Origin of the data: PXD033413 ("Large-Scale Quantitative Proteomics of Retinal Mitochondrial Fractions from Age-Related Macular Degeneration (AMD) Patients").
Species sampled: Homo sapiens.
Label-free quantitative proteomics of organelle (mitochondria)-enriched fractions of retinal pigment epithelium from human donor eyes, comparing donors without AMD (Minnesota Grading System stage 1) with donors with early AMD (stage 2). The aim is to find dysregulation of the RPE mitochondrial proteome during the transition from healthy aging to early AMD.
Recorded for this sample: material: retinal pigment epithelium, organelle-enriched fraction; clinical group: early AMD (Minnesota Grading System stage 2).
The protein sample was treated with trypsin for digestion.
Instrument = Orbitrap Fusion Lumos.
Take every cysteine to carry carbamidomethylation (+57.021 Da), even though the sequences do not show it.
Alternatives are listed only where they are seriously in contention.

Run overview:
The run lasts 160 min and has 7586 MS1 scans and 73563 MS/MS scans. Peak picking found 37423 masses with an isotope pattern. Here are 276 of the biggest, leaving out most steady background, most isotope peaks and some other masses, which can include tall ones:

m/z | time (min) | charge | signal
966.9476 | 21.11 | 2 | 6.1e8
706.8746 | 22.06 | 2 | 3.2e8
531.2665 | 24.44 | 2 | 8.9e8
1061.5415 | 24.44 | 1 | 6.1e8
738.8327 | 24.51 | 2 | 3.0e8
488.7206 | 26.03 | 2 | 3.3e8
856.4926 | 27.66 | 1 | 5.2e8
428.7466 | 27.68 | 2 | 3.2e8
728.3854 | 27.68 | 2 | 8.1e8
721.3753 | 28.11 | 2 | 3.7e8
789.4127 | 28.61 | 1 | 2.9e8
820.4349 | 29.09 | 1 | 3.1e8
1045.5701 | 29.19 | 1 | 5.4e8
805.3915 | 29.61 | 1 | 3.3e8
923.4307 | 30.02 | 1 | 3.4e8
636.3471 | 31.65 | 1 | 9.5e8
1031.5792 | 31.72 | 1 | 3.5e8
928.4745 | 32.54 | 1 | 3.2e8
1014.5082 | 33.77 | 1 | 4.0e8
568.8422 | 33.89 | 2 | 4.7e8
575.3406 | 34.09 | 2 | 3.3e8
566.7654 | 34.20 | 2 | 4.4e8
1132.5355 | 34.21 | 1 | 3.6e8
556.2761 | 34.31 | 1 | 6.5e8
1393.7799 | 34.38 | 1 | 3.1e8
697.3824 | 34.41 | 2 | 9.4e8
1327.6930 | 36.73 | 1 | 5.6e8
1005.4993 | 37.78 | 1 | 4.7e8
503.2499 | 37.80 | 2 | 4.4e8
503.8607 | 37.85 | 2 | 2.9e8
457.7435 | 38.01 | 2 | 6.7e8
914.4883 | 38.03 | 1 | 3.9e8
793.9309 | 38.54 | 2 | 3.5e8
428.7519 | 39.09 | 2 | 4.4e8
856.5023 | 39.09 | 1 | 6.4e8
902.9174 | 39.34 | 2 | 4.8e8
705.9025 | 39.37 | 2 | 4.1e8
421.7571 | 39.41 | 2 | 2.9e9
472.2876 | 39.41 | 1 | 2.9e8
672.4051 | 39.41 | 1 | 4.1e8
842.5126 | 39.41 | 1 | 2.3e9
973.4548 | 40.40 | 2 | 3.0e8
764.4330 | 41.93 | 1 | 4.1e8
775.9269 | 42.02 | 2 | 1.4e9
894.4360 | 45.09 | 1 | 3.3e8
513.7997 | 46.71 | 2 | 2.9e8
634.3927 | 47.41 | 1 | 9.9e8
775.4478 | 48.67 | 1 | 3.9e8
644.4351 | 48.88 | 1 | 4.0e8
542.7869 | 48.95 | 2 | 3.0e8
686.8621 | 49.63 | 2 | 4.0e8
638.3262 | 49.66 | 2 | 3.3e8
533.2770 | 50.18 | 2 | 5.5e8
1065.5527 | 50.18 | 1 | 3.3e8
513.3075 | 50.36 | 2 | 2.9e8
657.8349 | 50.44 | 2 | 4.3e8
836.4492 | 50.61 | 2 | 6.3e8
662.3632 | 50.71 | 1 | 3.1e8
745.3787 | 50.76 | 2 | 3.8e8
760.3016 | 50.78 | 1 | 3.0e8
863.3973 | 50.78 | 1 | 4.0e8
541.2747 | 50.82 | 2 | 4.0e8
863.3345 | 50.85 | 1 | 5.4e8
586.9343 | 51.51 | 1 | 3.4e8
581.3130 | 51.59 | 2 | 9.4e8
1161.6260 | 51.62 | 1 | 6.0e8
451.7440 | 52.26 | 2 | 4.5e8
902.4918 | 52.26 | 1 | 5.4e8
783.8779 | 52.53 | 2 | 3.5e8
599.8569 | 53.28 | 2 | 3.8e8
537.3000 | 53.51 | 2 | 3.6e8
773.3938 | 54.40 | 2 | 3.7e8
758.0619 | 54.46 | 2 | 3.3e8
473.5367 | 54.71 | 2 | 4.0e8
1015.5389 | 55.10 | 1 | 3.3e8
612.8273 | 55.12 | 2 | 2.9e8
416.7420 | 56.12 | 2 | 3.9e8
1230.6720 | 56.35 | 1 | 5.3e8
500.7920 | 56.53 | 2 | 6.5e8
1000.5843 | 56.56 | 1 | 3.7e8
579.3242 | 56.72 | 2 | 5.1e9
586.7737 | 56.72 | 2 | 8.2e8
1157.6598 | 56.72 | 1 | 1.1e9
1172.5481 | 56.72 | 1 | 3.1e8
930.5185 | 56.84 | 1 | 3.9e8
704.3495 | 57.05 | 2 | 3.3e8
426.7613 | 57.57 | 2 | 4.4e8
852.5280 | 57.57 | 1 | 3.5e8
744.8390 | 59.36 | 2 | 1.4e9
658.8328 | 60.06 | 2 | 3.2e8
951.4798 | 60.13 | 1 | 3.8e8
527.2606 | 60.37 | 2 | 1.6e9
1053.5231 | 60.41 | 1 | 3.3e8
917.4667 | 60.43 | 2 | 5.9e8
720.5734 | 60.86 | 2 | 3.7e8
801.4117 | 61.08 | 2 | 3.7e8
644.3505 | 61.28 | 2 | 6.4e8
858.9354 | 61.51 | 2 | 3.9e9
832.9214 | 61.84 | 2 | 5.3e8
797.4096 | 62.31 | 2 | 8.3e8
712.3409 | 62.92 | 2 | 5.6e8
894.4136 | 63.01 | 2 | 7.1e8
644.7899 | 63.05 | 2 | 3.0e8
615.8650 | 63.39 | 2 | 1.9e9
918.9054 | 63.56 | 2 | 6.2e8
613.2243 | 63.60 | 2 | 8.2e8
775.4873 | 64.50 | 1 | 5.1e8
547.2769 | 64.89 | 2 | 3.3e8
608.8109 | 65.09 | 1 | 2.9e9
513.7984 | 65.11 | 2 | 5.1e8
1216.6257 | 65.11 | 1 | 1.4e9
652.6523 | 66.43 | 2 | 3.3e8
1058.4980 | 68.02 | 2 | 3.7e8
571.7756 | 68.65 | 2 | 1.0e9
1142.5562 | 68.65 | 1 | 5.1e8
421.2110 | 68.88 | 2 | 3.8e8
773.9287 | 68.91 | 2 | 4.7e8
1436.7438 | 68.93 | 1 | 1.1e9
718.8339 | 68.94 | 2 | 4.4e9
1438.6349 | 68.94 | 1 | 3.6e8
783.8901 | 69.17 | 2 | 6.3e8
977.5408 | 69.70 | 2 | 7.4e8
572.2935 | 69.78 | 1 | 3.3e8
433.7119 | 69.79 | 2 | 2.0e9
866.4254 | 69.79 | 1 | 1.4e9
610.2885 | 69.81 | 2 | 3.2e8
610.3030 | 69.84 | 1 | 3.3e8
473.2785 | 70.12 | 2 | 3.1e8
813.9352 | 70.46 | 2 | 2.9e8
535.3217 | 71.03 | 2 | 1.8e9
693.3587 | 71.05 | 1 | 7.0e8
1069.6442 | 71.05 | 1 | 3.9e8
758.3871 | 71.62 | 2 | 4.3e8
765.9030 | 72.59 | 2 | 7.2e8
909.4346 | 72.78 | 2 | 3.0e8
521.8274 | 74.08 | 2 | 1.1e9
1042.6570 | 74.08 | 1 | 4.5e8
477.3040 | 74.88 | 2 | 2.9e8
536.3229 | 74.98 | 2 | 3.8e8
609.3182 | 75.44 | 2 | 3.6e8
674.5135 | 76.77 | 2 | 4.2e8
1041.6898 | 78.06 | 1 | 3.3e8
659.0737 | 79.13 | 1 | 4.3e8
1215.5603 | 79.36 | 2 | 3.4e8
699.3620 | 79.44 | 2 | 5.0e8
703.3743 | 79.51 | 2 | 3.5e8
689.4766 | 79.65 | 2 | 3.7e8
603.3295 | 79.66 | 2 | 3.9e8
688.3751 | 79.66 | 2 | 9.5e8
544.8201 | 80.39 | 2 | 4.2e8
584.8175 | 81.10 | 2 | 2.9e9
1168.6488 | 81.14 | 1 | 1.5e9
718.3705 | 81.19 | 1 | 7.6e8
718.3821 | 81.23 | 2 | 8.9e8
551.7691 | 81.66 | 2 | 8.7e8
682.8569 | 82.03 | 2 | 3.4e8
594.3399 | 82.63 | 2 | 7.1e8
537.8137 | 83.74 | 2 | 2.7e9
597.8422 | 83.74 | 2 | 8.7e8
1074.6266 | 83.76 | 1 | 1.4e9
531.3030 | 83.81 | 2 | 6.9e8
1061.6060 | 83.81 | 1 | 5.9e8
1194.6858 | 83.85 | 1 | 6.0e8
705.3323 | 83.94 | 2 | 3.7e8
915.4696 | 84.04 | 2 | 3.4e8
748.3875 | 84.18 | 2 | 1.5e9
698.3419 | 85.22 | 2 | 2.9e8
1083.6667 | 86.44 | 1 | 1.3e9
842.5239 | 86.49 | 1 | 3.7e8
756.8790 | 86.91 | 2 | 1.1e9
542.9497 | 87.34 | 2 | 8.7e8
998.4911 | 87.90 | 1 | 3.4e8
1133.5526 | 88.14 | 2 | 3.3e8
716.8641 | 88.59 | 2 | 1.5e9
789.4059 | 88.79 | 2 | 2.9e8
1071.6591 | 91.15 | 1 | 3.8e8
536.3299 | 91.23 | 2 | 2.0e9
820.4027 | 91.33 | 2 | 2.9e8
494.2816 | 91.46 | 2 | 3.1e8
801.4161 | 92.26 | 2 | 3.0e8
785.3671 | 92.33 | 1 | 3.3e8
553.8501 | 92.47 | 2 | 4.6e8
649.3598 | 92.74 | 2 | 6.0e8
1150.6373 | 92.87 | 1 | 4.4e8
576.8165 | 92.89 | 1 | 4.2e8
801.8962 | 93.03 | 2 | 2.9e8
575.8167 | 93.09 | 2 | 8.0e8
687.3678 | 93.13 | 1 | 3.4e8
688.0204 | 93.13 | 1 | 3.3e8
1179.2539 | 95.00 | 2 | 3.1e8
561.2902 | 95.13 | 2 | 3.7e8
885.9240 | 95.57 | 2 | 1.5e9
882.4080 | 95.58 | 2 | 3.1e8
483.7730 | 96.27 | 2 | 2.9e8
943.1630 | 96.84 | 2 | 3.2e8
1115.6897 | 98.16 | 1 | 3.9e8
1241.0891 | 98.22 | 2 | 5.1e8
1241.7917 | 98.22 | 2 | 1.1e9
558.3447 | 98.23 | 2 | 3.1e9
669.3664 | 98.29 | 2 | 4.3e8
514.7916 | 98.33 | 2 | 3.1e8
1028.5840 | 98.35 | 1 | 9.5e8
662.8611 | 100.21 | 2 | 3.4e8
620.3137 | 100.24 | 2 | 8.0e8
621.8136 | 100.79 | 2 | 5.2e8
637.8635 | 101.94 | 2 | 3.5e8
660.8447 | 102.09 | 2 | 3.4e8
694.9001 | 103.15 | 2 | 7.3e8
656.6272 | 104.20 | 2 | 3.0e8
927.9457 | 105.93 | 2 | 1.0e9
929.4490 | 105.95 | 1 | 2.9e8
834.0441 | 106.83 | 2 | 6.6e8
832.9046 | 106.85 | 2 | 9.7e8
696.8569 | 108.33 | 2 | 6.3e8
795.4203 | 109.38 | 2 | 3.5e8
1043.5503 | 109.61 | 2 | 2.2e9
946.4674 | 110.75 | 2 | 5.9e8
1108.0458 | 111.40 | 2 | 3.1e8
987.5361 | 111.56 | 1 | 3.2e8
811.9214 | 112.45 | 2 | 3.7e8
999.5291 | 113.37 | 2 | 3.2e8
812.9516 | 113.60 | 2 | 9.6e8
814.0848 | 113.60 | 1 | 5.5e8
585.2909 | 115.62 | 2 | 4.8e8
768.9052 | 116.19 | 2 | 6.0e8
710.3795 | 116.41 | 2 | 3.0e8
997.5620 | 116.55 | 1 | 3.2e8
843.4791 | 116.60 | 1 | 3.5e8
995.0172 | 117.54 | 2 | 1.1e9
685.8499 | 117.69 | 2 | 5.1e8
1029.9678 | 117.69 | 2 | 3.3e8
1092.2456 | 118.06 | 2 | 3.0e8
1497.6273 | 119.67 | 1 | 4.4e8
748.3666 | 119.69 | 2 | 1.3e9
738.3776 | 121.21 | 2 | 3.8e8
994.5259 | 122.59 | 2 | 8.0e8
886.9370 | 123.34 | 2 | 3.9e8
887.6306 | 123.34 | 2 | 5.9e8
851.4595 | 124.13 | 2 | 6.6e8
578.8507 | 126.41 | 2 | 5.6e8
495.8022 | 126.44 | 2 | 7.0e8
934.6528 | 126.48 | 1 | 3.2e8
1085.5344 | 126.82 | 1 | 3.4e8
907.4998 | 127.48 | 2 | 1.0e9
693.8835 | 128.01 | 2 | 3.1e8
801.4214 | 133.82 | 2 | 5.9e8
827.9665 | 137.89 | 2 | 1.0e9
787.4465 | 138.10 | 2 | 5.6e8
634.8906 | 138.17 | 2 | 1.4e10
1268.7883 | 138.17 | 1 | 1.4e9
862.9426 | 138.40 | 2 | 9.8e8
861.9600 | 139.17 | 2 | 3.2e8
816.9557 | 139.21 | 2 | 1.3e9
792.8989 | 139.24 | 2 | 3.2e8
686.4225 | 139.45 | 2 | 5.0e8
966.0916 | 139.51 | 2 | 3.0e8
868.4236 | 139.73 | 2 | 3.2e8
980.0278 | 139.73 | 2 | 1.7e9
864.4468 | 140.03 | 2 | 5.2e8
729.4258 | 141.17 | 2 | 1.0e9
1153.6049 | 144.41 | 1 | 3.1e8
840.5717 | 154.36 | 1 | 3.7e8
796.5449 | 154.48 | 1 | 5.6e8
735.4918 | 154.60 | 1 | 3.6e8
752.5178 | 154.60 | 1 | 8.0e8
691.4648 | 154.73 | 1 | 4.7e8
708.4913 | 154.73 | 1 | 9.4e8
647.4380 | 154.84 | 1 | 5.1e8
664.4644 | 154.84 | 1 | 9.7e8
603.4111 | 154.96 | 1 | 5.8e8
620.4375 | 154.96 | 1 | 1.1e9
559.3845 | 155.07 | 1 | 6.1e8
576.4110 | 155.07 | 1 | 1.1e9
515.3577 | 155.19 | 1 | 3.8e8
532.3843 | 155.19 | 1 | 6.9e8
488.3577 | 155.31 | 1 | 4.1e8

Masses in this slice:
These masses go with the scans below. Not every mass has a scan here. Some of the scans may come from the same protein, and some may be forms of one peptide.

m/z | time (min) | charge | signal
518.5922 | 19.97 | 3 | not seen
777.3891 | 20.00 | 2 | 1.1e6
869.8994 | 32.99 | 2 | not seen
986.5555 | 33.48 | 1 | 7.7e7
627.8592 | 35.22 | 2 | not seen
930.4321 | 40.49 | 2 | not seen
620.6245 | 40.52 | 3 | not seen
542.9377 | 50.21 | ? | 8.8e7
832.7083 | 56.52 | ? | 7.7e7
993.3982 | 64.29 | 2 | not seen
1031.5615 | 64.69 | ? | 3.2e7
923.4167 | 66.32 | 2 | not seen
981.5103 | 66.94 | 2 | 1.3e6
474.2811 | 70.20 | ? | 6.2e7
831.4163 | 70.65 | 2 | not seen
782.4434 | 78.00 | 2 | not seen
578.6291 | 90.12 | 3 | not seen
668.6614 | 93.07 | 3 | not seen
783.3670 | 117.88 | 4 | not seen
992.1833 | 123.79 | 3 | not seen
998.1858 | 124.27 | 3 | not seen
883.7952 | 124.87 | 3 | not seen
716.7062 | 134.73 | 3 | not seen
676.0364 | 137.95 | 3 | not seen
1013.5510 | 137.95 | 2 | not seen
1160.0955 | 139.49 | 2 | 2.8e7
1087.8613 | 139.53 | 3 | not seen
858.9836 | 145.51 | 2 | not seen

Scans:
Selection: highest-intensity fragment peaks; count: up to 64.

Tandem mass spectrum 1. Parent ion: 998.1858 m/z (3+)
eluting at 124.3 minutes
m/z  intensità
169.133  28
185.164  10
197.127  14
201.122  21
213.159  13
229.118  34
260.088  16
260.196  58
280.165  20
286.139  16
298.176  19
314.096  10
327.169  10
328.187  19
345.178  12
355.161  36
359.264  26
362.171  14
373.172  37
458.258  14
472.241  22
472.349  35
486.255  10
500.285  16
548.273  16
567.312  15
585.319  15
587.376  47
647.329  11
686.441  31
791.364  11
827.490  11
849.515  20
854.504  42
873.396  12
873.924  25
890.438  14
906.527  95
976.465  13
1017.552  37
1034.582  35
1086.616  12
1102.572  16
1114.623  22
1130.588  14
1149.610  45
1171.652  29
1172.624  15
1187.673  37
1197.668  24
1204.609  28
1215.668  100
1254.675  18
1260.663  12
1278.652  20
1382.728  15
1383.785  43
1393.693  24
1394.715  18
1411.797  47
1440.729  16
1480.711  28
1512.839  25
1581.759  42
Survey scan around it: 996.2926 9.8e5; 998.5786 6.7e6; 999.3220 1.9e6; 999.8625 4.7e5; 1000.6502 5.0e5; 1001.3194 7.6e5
Potential peptides:
#1 IDGSLVIRPYTPVTSDEDQGYVDLVIK	0.99
Source protein: NADH-cytochrome b5 reductase 1 (CYB5R1, Q9UHQ9)
Marked peaks: 169.133 int(PV-CO), 185.164 int(LV-CO), 197.127 int(PV), 201.122 a2, 213.159 int(LV), 229.118 b2, 260.088 int(DGS), 260.196 y2, 280.165 int(TPV-H2O), 286.139 b3, 298.176 int(TPV), 328.187 int(VDL), 345.178 a4, 355.161 b4-H2O, 359.264 y3, 362.171 int(PYT), 373.172 b4, 458.258 a5, 472.349 y4, 486.255 b5, 567.312 b6-H2O, 585.319 b6, 587.376 y5, 686.441 y6, 849.515 y7, 854.504 b8, 906.527 y8, 1017.552 y9-NH3, 1034.582 y9, 1114.623 b10, 1149.610 y10, 1187.673 a11, 1197.668 b11-H2O, 1204.609 y21^2, 1215.668 b11, 1278.652 y11, 1382.728 y25^2, 1393.693 y12, 1411.797 b13, 1480.711 y13, 1512.839 b14, 1581.759 y14

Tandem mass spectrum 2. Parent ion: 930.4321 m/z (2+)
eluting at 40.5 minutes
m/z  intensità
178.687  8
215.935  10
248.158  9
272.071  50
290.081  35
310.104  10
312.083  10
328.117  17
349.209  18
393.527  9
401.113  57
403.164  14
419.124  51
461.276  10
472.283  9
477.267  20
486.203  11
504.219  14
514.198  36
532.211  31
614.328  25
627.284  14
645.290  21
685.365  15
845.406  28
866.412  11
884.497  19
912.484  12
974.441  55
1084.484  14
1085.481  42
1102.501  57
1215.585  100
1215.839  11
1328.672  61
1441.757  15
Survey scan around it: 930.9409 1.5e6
Potential peptides:
#1 ECELLLQECAHQTTK	0.99
Source protein: SEC14-like protein 2 (SEC14L2, O76054)
Marked peaks: 248.158 y2, 272.071 b2-H2O, 290.081 b2, 349.209 y3, 401.113 b3-H2O, 403.164 int(CEL), 419.124 b3, 477.267 y4, 514.198 b4-H2O, 532.211 b4, 614.328 y5, 627.284 b5-H2O, 645.290 b5, 685.365 y6, 845.406 y7, 974.441 y8, 1084.484 y9-H2O, 1085.481 y9-NH3, 1102.501 y9, 1215.585 y10, 1328.672 y11, 1441.757 y12

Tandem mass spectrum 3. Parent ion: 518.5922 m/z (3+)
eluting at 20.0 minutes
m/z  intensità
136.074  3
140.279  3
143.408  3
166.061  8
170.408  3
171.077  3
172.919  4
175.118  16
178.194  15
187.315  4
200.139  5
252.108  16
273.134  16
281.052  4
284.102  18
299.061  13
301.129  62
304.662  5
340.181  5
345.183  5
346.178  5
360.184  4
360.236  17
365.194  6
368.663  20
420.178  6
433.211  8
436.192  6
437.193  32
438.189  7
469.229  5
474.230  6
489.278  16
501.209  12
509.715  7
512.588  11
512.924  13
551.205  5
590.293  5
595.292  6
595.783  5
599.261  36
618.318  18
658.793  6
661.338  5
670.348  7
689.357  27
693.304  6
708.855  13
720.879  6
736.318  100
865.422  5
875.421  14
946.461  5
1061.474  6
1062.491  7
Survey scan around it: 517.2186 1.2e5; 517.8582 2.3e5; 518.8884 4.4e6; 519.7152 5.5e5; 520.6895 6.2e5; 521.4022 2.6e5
Potential peptides:
#1 HNLKDAGEAEEGKR	0.99
Source protein: S-arrestin (SAG, P10523)
Marked peaks: 175.118 y1, 252.108 b2, 304.662 b5^2, 340.181 b6^2, 345.183 y6^2, 360.236 y3, 365.194 b3, 433.211 b8^2, 489.278 y4, 512.588 precursor-H2O^3, 512.924 precursor-NH3^3, 595.292 y11^2, 618.318 y5, 661.338 b6-H2O, 689.357 y6, 708.855 y13^2, 865.422 b8, 875.421 y8, 946.461 y9, 1061.474 y10

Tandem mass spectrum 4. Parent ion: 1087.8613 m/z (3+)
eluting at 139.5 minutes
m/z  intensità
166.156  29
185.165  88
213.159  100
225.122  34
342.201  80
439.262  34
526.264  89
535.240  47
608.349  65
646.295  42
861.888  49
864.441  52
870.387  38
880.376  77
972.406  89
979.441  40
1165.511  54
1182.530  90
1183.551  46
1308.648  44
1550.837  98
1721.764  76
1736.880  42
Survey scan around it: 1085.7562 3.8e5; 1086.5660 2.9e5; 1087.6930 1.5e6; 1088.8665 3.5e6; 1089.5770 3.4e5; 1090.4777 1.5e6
Potential peptides:
#1 VLELDTLVDNLSIDPSSGDIWVGCHPN(-nh3)GQK	0.25
#2 VLELDTLVDNLSIDPSSGDIWVGCHPNGQ(-nh3)K	0.10
The site of the modification is ambiguous.
Source protein: Serum paraoxonase/arylesterase 2 (PON2, Q15165), if the peptide is right
Marked peaks under the best match: 185.165 a2, 213.159 b2, 342.201 b3, 526.264 y5, 646.295 y6-NH3, 880.376 y8, 979.441 y9, 1165.511 y10, 1721.764 y16

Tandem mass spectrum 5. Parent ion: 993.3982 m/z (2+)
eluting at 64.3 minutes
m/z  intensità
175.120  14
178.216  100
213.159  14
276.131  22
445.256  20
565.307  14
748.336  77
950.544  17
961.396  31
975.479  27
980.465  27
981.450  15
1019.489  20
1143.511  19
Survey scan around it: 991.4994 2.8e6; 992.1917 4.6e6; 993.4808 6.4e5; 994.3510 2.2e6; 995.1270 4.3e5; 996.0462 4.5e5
Potential peptides:
#1 (pyro)-QM(ox)GTECHYFICDVGNR	0.90
Source protein: Short-chain dehydrogenase/reductase 3 (DHRS3, O75911)
Marked peaks: 175.120 y1, 445.256 y4, 961.396 precursor-CH4SO^2, 980.465 y8, 1143.511 y9

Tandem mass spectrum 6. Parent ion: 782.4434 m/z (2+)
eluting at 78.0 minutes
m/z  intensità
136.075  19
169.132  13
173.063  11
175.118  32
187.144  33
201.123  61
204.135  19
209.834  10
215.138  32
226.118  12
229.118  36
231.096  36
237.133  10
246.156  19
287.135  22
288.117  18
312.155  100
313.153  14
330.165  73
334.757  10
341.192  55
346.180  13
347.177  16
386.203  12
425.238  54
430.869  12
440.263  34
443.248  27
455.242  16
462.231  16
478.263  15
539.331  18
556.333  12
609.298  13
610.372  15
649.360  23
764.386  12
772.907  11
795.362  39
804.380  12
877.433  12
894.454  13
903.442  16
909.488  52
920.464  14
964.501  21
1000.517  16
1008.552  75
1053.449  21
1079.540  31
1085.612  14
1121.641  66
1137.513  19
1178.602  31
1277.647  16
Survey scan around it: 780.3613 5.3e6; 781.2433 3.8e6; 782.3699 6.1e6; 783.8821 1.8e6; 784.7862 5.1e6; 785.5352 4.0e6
Potential peptides:
#1 DITILVNNAAVVHGK	0.99
Source protein: Short-chain dehydrogenase/reductase 3 (DHRS3, O75911)
Marked peaks: 187.144 int(IT-CO), 201.123 a2, 204.135 y2, 215.138 int(IT), 229.118 b2, 237.133 int(VH), 312.155 b3-H2O, 330.165 b3, 341.192 y3, 425.238 b4-H2O, 440.263 y4, 443.248 b4, 455.242 y9^2, 539.331 y5, 556.333 b5, 610.372 y6, 909.488 y9, 1008.552 y10, 1121.641 y11

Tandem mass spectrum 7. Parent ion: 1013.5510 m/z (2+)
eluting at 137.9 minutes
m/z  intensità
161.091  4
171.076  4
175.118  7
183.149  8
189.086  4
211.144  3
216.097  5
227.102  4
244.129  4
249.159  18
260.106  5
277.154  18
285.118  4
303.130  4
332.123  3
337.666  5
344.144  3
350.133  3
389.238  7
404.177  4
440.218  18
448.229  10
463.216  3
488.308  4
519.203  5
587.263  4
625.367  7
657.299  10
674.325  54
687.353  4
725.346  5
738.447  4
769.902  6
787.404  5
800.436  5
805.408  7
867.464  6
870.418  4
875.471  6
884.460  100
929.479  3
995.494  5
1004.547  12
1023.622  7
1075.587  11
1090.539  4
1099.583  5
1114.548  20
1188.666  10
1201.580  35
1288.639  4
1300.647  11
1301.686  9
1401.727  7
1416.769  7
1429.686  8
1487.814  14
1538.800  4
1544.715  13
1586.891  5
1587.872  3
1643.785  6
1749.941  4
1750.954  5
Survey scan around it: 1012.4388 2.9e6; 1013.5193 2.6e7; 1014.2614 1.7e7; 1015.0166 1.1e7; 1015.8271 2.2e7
Potential peptides:
#1 YIYVADILAHEIHVLEK	0.99
Source protein: Serum paraoxonase/arylesterase 2 (PON2, Q15165)
Marked peaks: 249.159 a2, 277.154 b2, 389.238 y3, 440.218 b3, 488.308 y4, 625.367 y5, 725.346 b6, 738.447 y6, 769.902 b13^2, 875.471 y15^2, 1004.547 y8, 1075.587 y9, 1188.666 y10, 1288.639 b11, 1401.727 b12, 1416.769 y12, 1487.814 y13, 1538.800 b13, 1586.891 y14, 1749.941 y15, 1750.954 b15
Probable second peptide in the scan: TSNTDGIDSFLDKVDEVSTEPIPESWR (3+, m/z 1013.14): 175.118 y1, 189.086 b2, 303.130 b3, 404.177 b4, 448.229 y3, 519.203 b5, 674.325 y5, 787.404 y6, 884.460 y7, 1114.548 y9, 1201.580 y10, 1300.647 y11, 1429.686 y12, 1544.715 y13, 1643.785 y14

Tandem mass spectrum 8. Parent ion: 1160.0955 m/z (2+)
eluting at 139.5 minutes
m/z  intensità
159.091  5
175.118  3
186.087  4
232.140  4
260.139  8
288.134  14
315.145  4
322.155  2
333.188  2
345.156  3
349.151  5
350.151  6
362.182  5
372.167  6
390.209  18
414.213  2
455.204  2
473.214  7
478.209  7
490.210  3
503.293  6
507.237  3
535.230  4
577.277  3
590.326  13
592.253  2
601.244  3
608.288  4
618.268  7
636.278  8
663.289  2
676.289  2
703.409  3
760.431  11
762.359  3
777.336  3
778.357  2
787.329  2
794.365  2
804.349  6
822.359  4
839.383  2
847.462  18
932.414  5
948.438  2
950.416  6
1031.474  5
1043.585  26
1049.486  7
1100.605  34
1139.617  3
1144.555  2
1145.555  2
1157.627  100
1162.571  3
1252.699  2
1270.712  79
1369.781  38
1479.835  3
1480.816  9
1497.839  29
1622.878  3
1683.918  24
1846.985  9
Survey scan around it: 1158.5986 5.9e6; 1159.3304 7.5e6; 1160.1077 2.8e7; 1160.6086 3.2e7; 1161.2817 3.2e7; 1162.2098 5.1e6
Potential peptides:
#1 TWGQYWQVLGGPVSGLSIGTGR	0.99
Source protein: Melanocyte protein PMEL (PMEL, P40967)
Marked peaks: 159.091 immonium W, 175.118 y1, 186.087 int(GQ), 232.140 y2, 260.139 a2, 288.134 b2, 315.145 int(WQ), 322.155 int(YW-CO), 333.188 y3, 345.156 b3, 349.151 int(GQY), 350.151 int(YW), 372.167 int(WGQ), 390.209 y4, 414.213 int(WQV), 455.204 b4-H2O, 473.214 b4, 478.209 int(QYW), 503.293 y5, 535.230 int(WGQY), 577.277 int(YWQV), 590.326 y6, 618.268 b5-H2O, 636.278 b5, 703.409 y7, 760.431 y8, 794.365 a6, 804.349 b6-H2O, 822.359 b6, 847.462 y9, 932.414 b7-H2O, 950.416 b7, 1031.474 b8-H2O, 1043.585 y11, 1049.486 b8, 1100.605 y12, 1139.617 y13-H2O, 1144.555 b9-H2O, 1145.555 b9-H2O iso1, 1157.627 y13, 1162.571 b9, 1252.699 y14-H2O, 1270.712 y14, 1369.781 y15, 1479.835 y16-H2O, 1480.816 y16-NH3, 1497.839 y16, 1683.918 y17, 1846.985 y18

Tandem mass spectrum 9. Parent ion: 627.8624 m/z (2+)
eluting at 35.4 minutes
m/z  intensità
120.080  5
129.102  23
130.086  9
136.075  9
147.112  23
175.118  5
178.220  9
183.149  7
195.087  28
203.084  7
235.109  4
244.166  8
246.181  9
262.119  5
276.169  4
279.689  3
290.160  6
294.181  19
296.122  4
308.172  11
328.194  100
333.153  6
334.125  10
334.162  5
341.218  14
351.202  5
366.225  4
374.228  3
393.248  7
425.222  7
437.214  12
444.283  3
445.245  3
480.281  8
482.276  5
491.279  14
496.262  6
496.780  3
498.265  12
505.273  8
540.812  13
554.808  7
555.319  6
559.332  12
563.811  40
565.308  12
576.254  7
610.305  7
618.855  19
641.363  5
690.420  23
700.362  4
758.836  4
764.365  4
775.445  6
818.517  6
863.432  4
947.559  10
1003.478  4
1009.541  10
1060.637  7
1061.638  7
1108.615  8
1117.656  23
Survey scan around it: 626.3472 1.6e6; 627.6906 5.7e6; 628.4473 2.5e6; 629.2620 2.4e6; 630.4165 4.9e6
Potential peptides:
#1 HGLEKPISFVK	0.99
Source protein: NBAS subunit of NRZ tethering complex (NBAS, A2RRP1)
Marked peaks: 120.080 immonium F, 129.102 y1-H2O, 130.086 y1-NH3, 147.112 y1, 195.087 b2, 246.181 y2, 290.160 b3-H2O, 308.172 b3, 393.248 y3, 437.214 b4, 445.245 int(PISF), 480.281 y4, 505.273 b9^2, 554.808 b10^2, 559.332 y10^2, 565.308 b5, 618.855 precursor-H2O^2, 690.420 y6, 775.445 b7, 818.517 y7, 947.559 y8, 1009.541 b9, 1060.637 y9, 1061.638 y9 iso1, 1108.615 b10, 1117.656 y10

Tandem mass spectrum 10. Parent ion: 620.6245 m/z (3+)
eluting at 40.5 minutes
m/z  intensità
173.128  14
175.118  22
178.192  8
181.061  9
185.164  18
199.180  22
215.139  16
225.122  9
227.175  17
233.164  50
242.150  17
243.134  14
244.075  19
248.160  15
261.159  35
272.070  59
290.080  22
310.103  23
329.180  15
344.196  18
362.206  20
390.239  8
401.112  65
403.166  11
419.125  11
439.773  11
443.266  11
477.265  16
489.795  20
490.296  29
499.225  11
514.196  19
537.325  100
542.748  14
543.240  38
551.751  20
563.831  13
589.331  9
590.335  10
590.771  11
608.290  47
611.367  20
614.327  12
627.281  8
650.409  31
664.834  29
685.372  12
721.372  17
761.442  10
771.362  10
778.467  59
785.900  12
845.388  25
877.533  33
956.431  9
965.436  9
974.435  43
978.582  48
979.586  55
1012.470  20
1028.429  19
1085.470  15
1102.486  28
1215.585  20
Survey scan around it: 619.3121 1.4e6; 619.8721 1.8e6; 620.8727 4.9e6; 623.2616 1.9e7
The same neutral mass as scan 2, in a different charge state and at about the same time. Shared peaks include that scan's y2, y4, y5, y6, y7, y8, y9 and y10.
Potential peptides:
#1 ECELLLQECAHQTTK	0.99
Source protein: SEC14-like protein 2 (SEC14L2, O76054)
Marked peaks: 248.160 y2, 272.070 b2-H2O, 290.080 b2, 401.112 b3-H2O, 403.166 int(CEL), 419.125 b3, 477.265 y4, 514.196 b4-H2O, 542.748 y9-H2O^2, 543.240 y9-NH3^2, 551.751 y9^2, 608.290 y10^2, 614.327 y5, 627.281 b5-H2O, 664.834 y11^2, 685.372 y6, 721.372 y12^2, 785.900 y13^2, 845.388 y7, 956.431 y8-H2O, 974.435 y8, 1085.470 y9-NH3, 1102.486 y9, 1215.585 y10
Probable second peptide in the scan: LFTVQIPHKR (2+, m/z 619.87): 175.118 y1, 261.159 b2, 362.206 b3, 537.325 y4, 589.331 b5, 650.409 y5, 778.467 y6, 877.533 y7, 978.582 y8

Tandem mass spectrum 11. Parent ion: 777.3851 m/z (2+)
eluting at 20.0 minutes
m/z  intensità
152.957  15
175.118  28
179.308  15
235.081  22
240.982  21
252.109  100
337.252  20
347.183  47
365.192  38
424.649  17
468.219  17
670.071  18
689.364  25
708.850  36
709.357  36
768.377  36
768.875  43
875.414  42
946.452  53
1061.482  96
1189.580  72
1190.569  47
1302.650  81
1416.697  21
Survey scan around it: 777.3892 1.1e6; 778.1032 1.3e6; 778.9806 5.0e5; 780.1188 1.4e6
Same neutral mass as scan 3, in a different charge state and at about the same time. Shared peaks include scan 3's b2, b3, y1, y6, y8, y9, y10 and y13^2.
Potential peptides:
#1 HNLKDAGEAEEGKR	0.99
Source protein: S-arrestin (SAG, P10523)
Marked peaks: 175.118 y1, 235.081 b2-NH3, 252.109 b2, 347.183 b3-H2O, 365.192 b3, 689.364 y6, 708.850 y13^2, 709.357 y13^2 iso1, 768.377 precursor-H2O^2, 768.875 precursor-NH3^2, 875.414 y8, 946.452 y9, 1061.482 y10, 1189.580 y11, 1302.650 y12, 1416.697 y13

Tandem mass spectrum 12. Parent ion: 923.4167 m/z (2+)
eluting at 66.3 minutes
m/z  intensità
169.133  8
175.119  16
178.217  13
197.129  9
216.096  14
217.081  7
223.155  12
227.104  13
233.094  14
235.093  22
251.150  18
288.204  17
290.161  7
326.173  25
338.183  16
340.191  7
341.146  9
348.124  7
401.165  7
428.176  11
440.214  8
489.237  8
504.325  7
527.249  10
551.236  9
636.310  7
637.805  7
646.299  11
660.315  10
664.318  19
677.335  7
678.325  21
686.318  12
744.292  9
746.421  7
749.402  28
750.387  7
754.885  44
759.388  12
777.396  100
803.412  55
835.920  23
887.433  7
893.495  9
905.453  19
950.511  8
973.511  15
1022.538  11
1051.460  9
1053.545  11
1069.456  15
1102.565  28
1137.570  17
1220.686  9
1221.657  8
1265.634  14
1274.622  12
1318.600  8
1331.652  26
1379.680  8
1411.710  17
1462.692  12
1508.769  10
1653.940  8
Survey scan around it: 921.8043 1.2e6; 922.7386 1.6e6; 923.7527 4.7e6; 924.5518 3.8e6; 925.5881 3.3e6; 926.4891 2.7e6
Potential peptides:
#1 HISPDQVPVEYGGTMTD	0.99
Source protein: SEC14-like protein 2 (SEC14L2, O76054)
Marked peaks: 217.081 y2-H2O, 223.155 a2, 235.093 y2, 251.150 b2, 326.173 int(PVE), 338.183 b3, 341.146 int(PDQ), 348.124 y3-H2O, 440.214 int(PDQV), 489.237 int(PVEY), 660.315 b6-H2O, 678.325 b6, 744.292 y7, 749.402 a7, 759.388 b7-H2O, 777.396 b7, 973.511 b9, 1051.460 y10-H2O, 1069.456 y10, 1102.565 b10, 1265.634 b11, 1379.680 b13, 1462.692 b14-H2O

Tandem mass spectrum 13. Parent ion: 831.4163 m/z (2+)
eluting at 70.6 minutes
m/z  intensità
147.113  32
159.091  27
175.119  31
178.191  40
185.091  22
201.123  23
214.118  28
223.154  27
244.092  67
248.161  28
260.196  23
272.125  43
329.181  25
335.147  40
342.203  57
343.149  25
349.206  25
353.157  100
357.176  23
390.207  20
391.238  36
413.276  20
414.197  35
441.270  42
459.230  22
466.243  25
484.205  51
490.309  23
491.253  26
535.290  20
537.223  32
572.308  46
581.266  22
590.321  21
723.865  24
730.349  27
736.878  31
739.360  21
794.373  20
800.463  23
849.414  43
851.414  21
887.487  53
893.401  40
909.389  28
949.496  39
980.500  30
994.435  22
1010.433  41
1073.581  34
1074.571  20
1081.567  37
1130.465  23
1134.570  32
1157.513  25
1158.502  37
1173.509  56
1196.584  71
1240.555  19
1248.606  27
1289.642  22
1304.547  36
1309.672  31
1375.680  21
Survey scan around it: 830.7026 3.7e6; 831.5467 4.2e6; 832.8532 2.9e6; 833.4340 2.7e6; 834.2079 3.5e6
Potential peptides:
#1 SQHIN(deam)TLGQFWTTK	0.99
Source protein: Short-chain dehydrogenase/reductase 3 (DHRS3, O75911)
Marked peaks: 147.113 y1, 159.091 immonium W, 248.161 y2, 335.147 b3-H2O, 349.206 y3, 353.157 b3, 466.243 b4, 535.290 y4, 581.266 b5, 723.865 y12^2, 849.414 y7-H2O, 1081.567 y9, 1196.584 y10, 1309.672 y11

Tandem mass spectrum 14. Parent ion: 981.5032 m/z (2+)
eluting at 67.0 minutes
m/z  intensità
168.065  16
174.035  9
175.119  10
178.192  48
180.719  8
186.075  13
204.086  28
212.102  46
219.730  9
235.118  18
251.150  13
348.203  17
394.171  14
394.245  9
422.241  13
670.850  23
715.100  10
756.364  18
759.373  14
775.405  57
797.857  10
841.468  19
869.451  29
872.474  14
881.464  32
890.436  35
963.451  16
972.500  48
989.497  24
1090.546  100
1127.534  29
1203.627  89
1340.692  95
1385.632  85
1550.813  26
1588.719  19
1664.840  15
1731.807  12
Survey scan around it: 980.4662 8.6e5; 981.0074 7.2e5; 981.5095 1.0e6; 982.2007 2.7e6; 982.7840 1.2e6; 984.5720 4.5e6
Potential peptides:
#1 EAPNPIHLTVDTSLQNGR	0.99
Source protein: Eukaryotic translation initiation factor 3 subunit F (EIF3F, O00303)
Marked peaks: 175.119 y1, 212.102 int(PN), 251.150 int(IH), 348.203 int(PIH), 394.171 b4-H2O, 422.241 int(PNPI), 670.850 y12^2, 759.373 b7, 775.405 y7, 872.474 b8, 881.464 y16^2, 890.436 y8, 972.500 precursor-H2O^2, 989.497 y9, 1090.546 y10, 1203.627 y11, 1340.692 y12, 1550.813 y14, 1664.840 y15

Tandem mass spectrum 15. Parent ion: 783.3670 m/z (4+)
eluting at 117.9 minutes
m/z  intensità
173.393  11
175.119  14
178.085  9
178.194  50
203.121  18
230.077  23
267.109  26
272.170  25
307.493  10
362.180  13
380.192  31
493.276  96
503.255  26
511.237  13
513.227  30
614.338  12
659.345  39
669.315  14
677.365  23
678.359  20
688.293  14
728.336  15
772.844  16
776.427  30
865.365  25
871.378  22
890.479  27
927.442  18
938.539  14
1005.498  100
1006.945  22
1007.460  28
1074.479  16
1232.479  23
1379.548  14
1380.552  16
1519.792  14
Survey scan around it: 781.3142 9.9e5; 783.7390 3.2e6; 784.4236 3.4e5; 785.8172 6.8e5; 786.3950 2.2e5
Potential peptides:
#1 HELLPSVNDITAVGPAHFYATNDHYFSD	0.90
Source protein: Serum paraoxonase/arylesterase 2 (PON2, Q15165)
Marked peaks: 230.077 int(ND), 267.109 b2, 362.180 b3-H2O, 380.192 b3, 493.276 b4, 503.255 b9^2, 513.227 int(PSVND), 659.345 b6-H2O, 677.365 b6, 776.427 b7, 871.378 y15^2, 890.479 b8, 1005.498 b9, 1006.945 y18^2, 1232.479 y10, 1379.548 y11, 1380.552 y11 iso1

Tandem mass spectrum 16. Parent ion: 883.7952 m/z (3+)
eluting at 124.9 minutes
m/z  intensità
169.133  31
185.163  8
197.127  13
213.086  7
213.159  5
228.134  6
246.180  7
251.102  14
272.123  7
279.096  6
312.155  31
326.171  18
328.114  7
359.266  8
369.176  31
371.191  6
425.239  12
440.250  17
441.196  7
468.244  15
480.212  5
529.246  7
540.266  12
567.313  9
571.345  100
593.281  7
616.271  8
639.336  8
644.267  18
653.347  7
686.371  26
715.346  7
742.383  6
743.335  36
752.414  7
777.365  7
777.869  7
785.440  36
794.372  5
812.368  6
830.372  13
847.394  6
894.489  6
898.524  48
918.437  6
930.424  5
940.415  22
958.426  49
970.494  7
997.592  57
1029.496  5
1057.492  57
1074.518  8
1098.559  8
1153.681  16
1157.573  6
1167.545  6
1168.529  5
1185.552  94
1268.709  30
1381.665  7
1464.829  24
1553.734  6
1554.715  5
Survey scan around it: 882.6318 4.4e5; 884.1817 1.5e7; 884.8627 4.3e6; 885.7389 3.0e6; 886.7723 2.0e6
Potential peptides:
#1 DYIDHVSQVQPVDGVVLVDPDLVK	0.99
Source protein: S-arrestin (SAG, P10523)
Marked peaks: 169.133 int(PV-CO), 185.163 int(VL-CO), 197.127 int(PV), 213.086 int(DP), 213.159 int(VL), 228.134 int(QV), 246.180 y2, 251.102 a2, 272.123 int(VDG), 279.096 b2, 312.155 int(PVD), 326.171 int(PDL), 328.114 int(DPD), 359.266 y3, 369.176 int(PVDG), 371.191 int(VDGV), 425.239 int(LVDP), 441.196 int(DPDL), 468.244 int(PVDGV), 529.246 b9^2, 567.313 int(PVDGVV), 571.345 y5, 593.281 b10^2, 616.271 a5, 644.267 b5, 686.371 y6, 743.335 b6, 777.365 b14^2, 777.869 b14^2 iso1, 785.440 y7, 830.372 b7, 898.524 y8, 930.424 a8, 940.415 b8-H2O, 958.426 b8, 997.592 y9, 1029.496 a9, 1057.492 b9, 1153.681 y11, 1167.545 b10-H2O, 1168.529 b10-NH3, 1185.552 b10, 1268.709 y12, 1381.665 b12, 1464.829 y14, 1553.734 b14

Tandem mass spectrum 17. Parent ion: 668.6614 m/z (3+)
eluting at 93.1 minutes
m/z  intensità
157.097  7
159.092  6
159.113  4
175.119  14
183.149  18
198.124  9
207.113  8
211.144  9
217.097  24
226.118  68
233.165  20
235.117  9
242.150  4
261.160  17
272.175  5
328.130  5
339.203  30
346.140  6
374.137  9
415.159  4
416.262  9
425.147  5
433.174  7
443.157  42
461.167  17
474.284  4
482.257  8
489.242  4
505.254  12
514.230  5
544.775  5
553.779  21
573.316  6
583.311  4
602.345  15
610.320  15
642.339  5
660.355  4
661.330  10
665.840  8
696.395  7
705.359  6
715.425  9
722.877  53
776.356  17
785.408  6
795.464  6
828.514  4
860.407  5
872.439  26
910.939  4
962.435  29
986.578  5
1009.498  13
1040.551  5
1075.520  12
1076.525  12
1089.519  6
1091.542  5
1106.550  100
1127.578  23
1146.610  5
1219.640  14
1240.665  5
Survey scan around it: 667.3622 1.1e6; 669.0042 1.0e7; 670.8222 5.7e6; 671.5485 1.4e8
Potential peptides:
#1 (pyro)-QDFSVPQLPHSSSHWLR	0.99
Source protein: Melanocyte protein PMEL (PMEL, P40967)
Marked peaks: 159.092 immonium W, 175.119 y1, 183.149 int(LP-CO), 198.124 int(PQ-CO), 211.144 int(LP), 226.118 int(PQ), 235.117 int(PH), 242.150 int(QL), 339.203 int(PQL), 346.140 a3, 374.137 b3, 433.174 a4, 443.157 b4-H2O, 461.167 b4, 474.284 y3, 505.254 y8^2, 544.775 y9-H2O^2, 553.779 y9^2, 573.316 int(PQLPH), 610.320 y10^2, 665.840 y11-NH3^2, 722.877 y12^2, 785.408 y6, 872.439 y7, 1009.498 y8, 1089.519 y9-NH3, 1106.550 y9, 1219.640 y10

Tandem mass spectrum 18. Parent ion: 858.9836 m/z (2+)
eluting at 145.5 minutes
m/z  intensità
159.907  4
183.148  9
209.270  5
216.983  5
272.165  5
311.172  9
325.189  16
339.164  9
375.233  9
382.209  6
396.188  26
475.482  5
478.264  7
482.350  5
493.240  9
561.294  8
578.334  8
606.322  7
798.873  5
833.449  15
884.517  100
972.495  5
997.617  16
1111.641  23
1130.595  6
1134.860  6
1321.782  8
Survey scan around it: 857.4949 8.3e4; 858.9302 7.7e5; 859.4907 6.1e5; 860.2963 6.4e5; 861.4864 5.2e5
Potential peptides:
#1 (pyro)-EGGLGPLNIPLLADVTR	0.70
Source protein: Peroxiredoxin-2 (PRDX2, P32119), if the peptide is right
Marked peaks: 311.172 a4, 325.189 int(PLN), 339.164 b4, 375.233 y3, 382.209 int(GPLN), 396.188 b5, 493.240 b6, 561.294 y5, 606.322 b7, 833.449 b9, 884.517 y8, 1111.641 y10, 1321.782 y12

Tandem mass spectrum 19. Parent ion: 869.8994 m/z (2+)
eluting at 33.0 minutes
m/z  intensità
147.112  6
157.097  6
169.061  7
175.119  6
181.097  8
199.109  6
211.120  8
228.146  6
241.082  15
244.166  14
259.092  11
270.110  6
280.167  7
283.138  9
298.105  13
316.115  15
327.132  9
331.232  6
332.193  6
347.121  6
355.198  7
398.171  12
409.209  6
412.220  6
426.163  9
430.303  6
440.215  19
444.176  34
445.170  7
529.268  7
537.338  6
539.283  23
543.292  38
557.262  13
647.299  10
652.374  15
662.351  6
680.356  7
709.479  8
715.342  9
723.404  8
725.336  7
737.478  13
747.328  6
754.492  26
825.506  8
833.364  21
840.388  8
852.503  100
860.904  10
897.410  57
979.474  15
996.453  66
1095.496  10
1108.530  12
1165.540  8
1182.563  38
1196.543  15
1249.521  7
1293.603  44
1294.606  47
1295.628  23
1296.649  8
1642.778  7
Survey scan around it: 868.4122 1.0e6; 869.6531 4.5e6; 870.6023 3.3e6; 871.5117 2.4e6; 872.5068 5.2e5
Potential peptides:
#1 PSSGDIWVGCHPNGQK	0.99
Source protein: Serum paraoxonase/arylesterase 2 (PON2, Q15165)
Marked peaks: 147.112 y1, 157.097 a2, 332.193 y3, 347.121 int(SSGD), 426.163 b5-H2O, 444.176 b5, 529.268 a6, 543.292 y5, 557.262 b6, 647.299 b12^2, 680.356 y6, 725.336 b7-H2O, 840.388 y7, 860.904 precursor-H2O^2, 897.410 y8, 996.453 y9, 1165.540 y10-NH3, 1182.563 y10, 1196.543 b11, 1293.603 b12, 1294.606 b12 iso1, 1295.628 y11

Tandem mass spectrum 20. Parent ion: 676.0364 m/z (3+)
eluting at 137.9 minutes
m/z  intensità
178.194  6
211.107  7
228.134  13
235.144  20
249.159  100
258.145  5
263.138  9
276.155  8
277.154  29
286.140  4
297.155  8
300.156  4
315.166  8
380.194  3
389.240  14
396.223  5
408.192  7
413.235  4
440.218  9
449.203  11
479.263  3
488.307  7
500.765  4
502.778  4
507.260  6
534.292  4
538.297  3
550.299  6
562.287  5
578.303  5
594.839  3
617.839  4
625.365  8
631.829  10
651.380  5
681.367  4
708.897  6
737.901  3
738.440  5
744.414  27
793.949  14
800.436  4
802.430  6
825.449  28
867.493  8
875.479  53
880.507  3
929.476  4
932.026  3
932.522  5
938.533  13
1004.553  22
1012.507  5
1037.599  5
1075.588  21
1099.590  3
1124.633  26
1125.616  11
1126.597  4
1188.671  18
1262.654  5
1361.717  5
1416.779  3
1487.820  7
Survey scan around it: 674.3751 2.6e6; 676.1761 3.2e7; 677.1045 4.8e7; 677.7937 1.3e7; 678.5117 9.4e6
Same neutral mass as scan 7, in a different charge state and at about the same time. The peaks in common include scan 7's y4, y5, y8, y9, y10, y12, y13 and y15^2.
Potential peptides:
#1 YIYVADILAHEIHVLEK	0.99
Source protein: Serum paraoxonase/arylesterase 2 (PON2, Q15165)
Marked peaks: 235.144 int(YV-CO), 249.159 a2, 258.145 y2-H2O, 263.138 int(YV), 276.155 y2, 277.154 b2, 286.140 int(VAD), 300.156 int(ADI), 380.194 int(HEI), 389.240 y3, 440.218 b3, 449.203 int(YVAD), 479.263 int(EIHV), 488.307 y4, 502.778 y8^2, 538.297 y9^2, 594.839 y10^2, 625.365 y5, 651.380 y11^2, 708.897 y12^2, 744.414 y13^2, 793.949 y14^2, 867.493 y7, 875.479 y15^2, 932.026 y16^2, 932.522 y16^2 iso1, 1004.553 y8, 1075.588 y9, 1188.671 y10, 1416.779 y12, 1487.820 y13

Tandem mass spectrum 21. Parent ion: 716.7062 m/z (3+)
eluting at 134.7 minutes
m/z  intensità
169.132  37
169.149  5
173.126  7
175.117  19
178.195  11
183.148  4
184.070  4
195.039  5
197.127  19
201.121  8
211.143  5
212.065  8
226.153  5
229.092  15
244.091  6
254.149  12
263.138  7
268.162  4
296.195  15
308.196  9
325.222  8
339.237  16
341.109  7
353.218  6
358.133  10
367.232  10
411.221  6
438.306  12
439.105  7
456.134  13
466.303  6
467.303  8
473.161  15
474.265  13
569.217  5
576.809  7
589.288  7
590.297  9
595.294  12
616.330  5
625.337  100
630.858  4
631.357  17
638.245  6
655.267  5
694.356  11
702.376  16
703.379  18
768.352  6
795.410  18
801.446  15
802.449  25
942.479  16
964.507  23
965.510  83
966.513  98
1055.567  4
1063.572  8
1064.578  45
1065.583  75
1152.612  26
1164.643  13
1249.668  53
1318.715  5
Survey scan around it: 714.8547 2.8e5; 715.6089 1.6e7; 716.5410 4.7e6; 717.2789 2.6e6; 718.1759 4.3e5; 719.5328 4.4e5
Potential peptides:
#1 NNEDISIIPPLFTVSVD(-h2o)HR	0.70
#2 NNEDISIIPPLFTVS(-h2o)VDHR	0.20
The site of the modification is ambiguous.
Source protein: Translocon-associated protein subunit delta (SSR4, P51571)
Marked peaks under the best match: 175.117 y1, 212.065 b2-NH3, 229.092 b2, 308.196 int(IPP), 341.109 b3-NH3, 358.133 b3, 456.134 b4-NH3, 473.161 b4, 569.217 b5-NH3, 576.809 y10^2, 595.294 y5, 616.330 y11-H2O^2, 625.337 y11^2, 655.267 b6-H2O, 694.356 y6, 768.352 b7-H2O, 795.410 y7, 942.479 y8, 1055.567 y9, 1152.612 y10, 1249.668 y11

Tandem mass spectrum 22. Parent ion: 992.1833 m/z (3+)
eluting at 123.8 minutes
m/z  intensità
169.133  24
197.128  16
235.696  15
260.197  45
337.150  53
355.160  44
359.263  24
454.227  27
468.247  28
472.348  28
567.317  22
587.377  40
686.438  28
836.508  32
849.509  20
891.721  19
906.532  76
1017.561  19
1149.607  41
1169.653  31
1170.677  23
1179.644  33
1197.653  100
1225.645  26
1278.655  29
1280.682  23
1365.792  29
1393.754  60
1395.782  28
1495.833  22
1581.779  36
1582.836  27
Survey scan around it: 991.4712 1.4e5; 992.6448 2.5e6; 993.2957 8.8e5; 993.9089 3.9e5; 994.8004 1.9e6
Compared with scan 1, the neutral mass is about 18.01 Da lighter. Recurring here: scan 1's y4, y5, y6, y7, y8, y10, y11 and y14. Moved by the same mass: that scan's b4 to 355.160, b5 to 468.247, b6 to 567.317, b8 to 836.508, b11 to 1197.653.
Potential peptides:
#1 ID(-h2o)GSLVIRPYTPVTSDEDQGYVDLVIK	0.70
#2 IDGS(-h2o)LVIRPYTPVTSDEDQGYVDLVIK	0.20
The site of the modification is ambiguous.
Source protein: NADH-cytochrome b5 reductase 1 (CYB5R1, Q9UHQ9)
Marked peaks under the best match: 169.133 int(PV-CO), 197.128 int(PV), 260.197 y2, 337.150 b4-H2O, 355.160 b4, 359.263 y3, 468.247 b5, 472.348 y4, 567.317 b6, 587.377 y5, 686.438 y6, 836.508 b8, 849.509 y7, 906.532 y8, 1017.561 y9-NH3, 1149.607 y10, 1179.644 b11-H2O, 1197.653 b11, 1278.655 y11, 1581.779 y14

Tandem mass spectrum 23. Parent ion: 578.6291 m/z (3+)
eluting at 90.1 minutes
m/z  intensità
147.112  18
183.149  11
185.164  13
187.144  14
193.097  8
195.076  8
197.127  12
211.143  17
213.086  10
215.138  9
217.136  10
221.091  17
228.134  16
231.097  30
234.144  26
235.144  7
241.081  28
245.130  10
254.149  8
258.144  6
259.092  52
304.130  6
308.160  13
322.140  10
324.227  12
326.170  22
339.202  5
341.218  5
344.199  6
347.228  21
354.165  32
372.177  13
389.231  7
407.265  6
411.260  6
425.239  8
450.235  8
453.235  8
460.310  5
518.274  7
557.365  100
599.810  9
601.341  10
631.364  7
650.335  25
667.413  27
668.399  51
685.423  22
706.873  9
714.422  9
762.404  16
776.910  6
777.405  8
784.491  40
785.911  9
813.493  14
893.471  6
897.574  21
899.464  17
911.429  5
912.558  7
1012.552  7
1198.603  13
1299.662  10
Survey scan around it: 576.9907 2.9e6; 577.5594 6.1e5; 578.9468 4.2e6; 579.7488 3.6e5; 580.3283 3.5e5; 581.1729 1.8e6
Potential peptides:
#1 YGTLTGELHMIELEK	0.99
Source protein: Multiple PDZ domain protein (MPDZ, O75970)
Marked peaks: 147.112 y1, 193.097 a2, 221.091 b2, 258.144 y2-H2O, 304.130 b3-H2O, 322.140 b3, 354.165 int(ELE-H2O), 372.177 int(ELE), 450.235 y7^2, 518.274 y4, 599.810 y10^2, 631.364 y5, 650.335 y11^2, 706.873 y12^2, 762.404 y6, 776.910 y14-H2O^2, 777.405 y14-NH3^2, 785.911 y14^2, 899.464 y7, 1012.552 y8, 1198.603 y10, 1299.662 y11

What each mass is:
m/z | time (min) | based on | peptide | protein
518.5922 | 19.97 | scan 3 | HNLKDAGEAEEGKR | SAG
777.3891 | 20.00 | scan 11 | HNLKDAGEAEEGKR | SAG
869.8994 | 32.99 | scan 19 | PSSGDIWVGCHPNGQK | PON2
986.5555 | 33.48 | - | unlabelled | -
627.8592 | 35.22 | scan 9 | HGLEKPISFVK | NBAS
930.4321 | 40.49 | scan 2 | ECELLLQECAHQTTK | SEC14L2
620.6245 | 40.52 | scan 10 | ECELLLQECAHQTTK | SEC14L2
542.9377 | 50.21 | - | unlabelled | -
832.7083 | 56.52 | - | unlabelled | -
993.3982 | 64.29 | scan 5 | (pyro)-QM(ox)GTECHYFICDVGNR | DHRS3
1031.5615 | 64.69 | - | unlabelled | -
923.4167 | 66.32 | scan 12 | HISPDQVPVEYGGTMTD | SEC14L2
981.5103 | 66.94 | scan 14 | EAPNPIHLTVDTSLQNGR | EIF3F
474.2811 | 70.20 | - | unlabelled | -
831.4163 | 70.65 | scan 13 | SQHIN(deam)TLGQFWTTK | DHRS3
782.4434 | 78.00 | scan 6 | DITILVNNAAVVHGK | DHRS3
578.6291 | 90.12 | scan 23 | YGTLTGELHMIELEK | MPDZ
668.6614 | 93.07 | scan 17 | (pyro)-QDFSVPQLPHSSSHWLR | PMEL
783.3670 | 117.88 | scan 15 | HELLPSVNDITAVGPAHFYATNDHYFSD | PON2
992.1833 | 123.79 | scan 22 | ID(-h2o)GSLVIRPYTPVTSDEDQGYVDLVIK (site uncertain) | CYB5R1
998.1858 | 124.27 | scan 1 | IDGSLVIRPYTPVTSDEDQGYVDLVIK | CYB5R1
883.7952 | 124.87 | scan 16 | DYIDHVSQVQPVDGVVLVDPDLVK | SAG
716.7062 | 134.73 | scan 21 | NNEDISIIPPLFTVSVD(-h2o)HR (site uncertain) | SSR4
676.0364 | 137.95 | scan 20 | YIYVADILAHEIHVLEK | PON2
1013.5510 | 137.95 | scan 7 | YIYVADILAHEIHVLEK | PON2
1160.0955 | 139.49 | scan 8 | TWGQYWQVLGGPVSGLSIGTGR | PMEL
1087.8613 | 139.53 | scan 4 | VLELDTLVDNLSIDPSSGDIWVGCHPN(-nh3)GQK (only a guess) | PON2, if the peptide is right
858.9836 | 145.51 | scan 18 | (pyro)-EGGLGPLNIPLLADVTR (uncertain) | PRDX2, if the peptide is right

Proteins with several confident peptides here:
- Scans 2, 10 and 12: 2 peptides of SEC14-like protein 2 (SEC14L2, O76054). These scans cover residues 127-141 and 231-247 of its 403 residues.
- Scans 3, 11 and 16: 2 peptides of S-arrestin (SAG, P10523). These scans cover residues 34-57 and 385-398 of its 405 residues.
- Scans 5, 6 and 13: 3 peptides of Short-chain dehydrogenase/reductase 3 (DHRS3, O75911). These scans cover residues 85-100, 116-130 and 143-156 of its 302 residues.
- Scans 7, 15, 19 and 20: 3 peptides of Serum paraoxonase/arylesterase 2 (PON2, Q15165). These scans cover residues 160-187, 233-249 and 274-289 of its 354 residues. Scan 4 may belong here too.
- Scans 8 and 17: 2 peptides of Melanocyte protein PMEL (PMEL, P40967). These scans cover residues 155-176 and 623-639 of its 661 residues.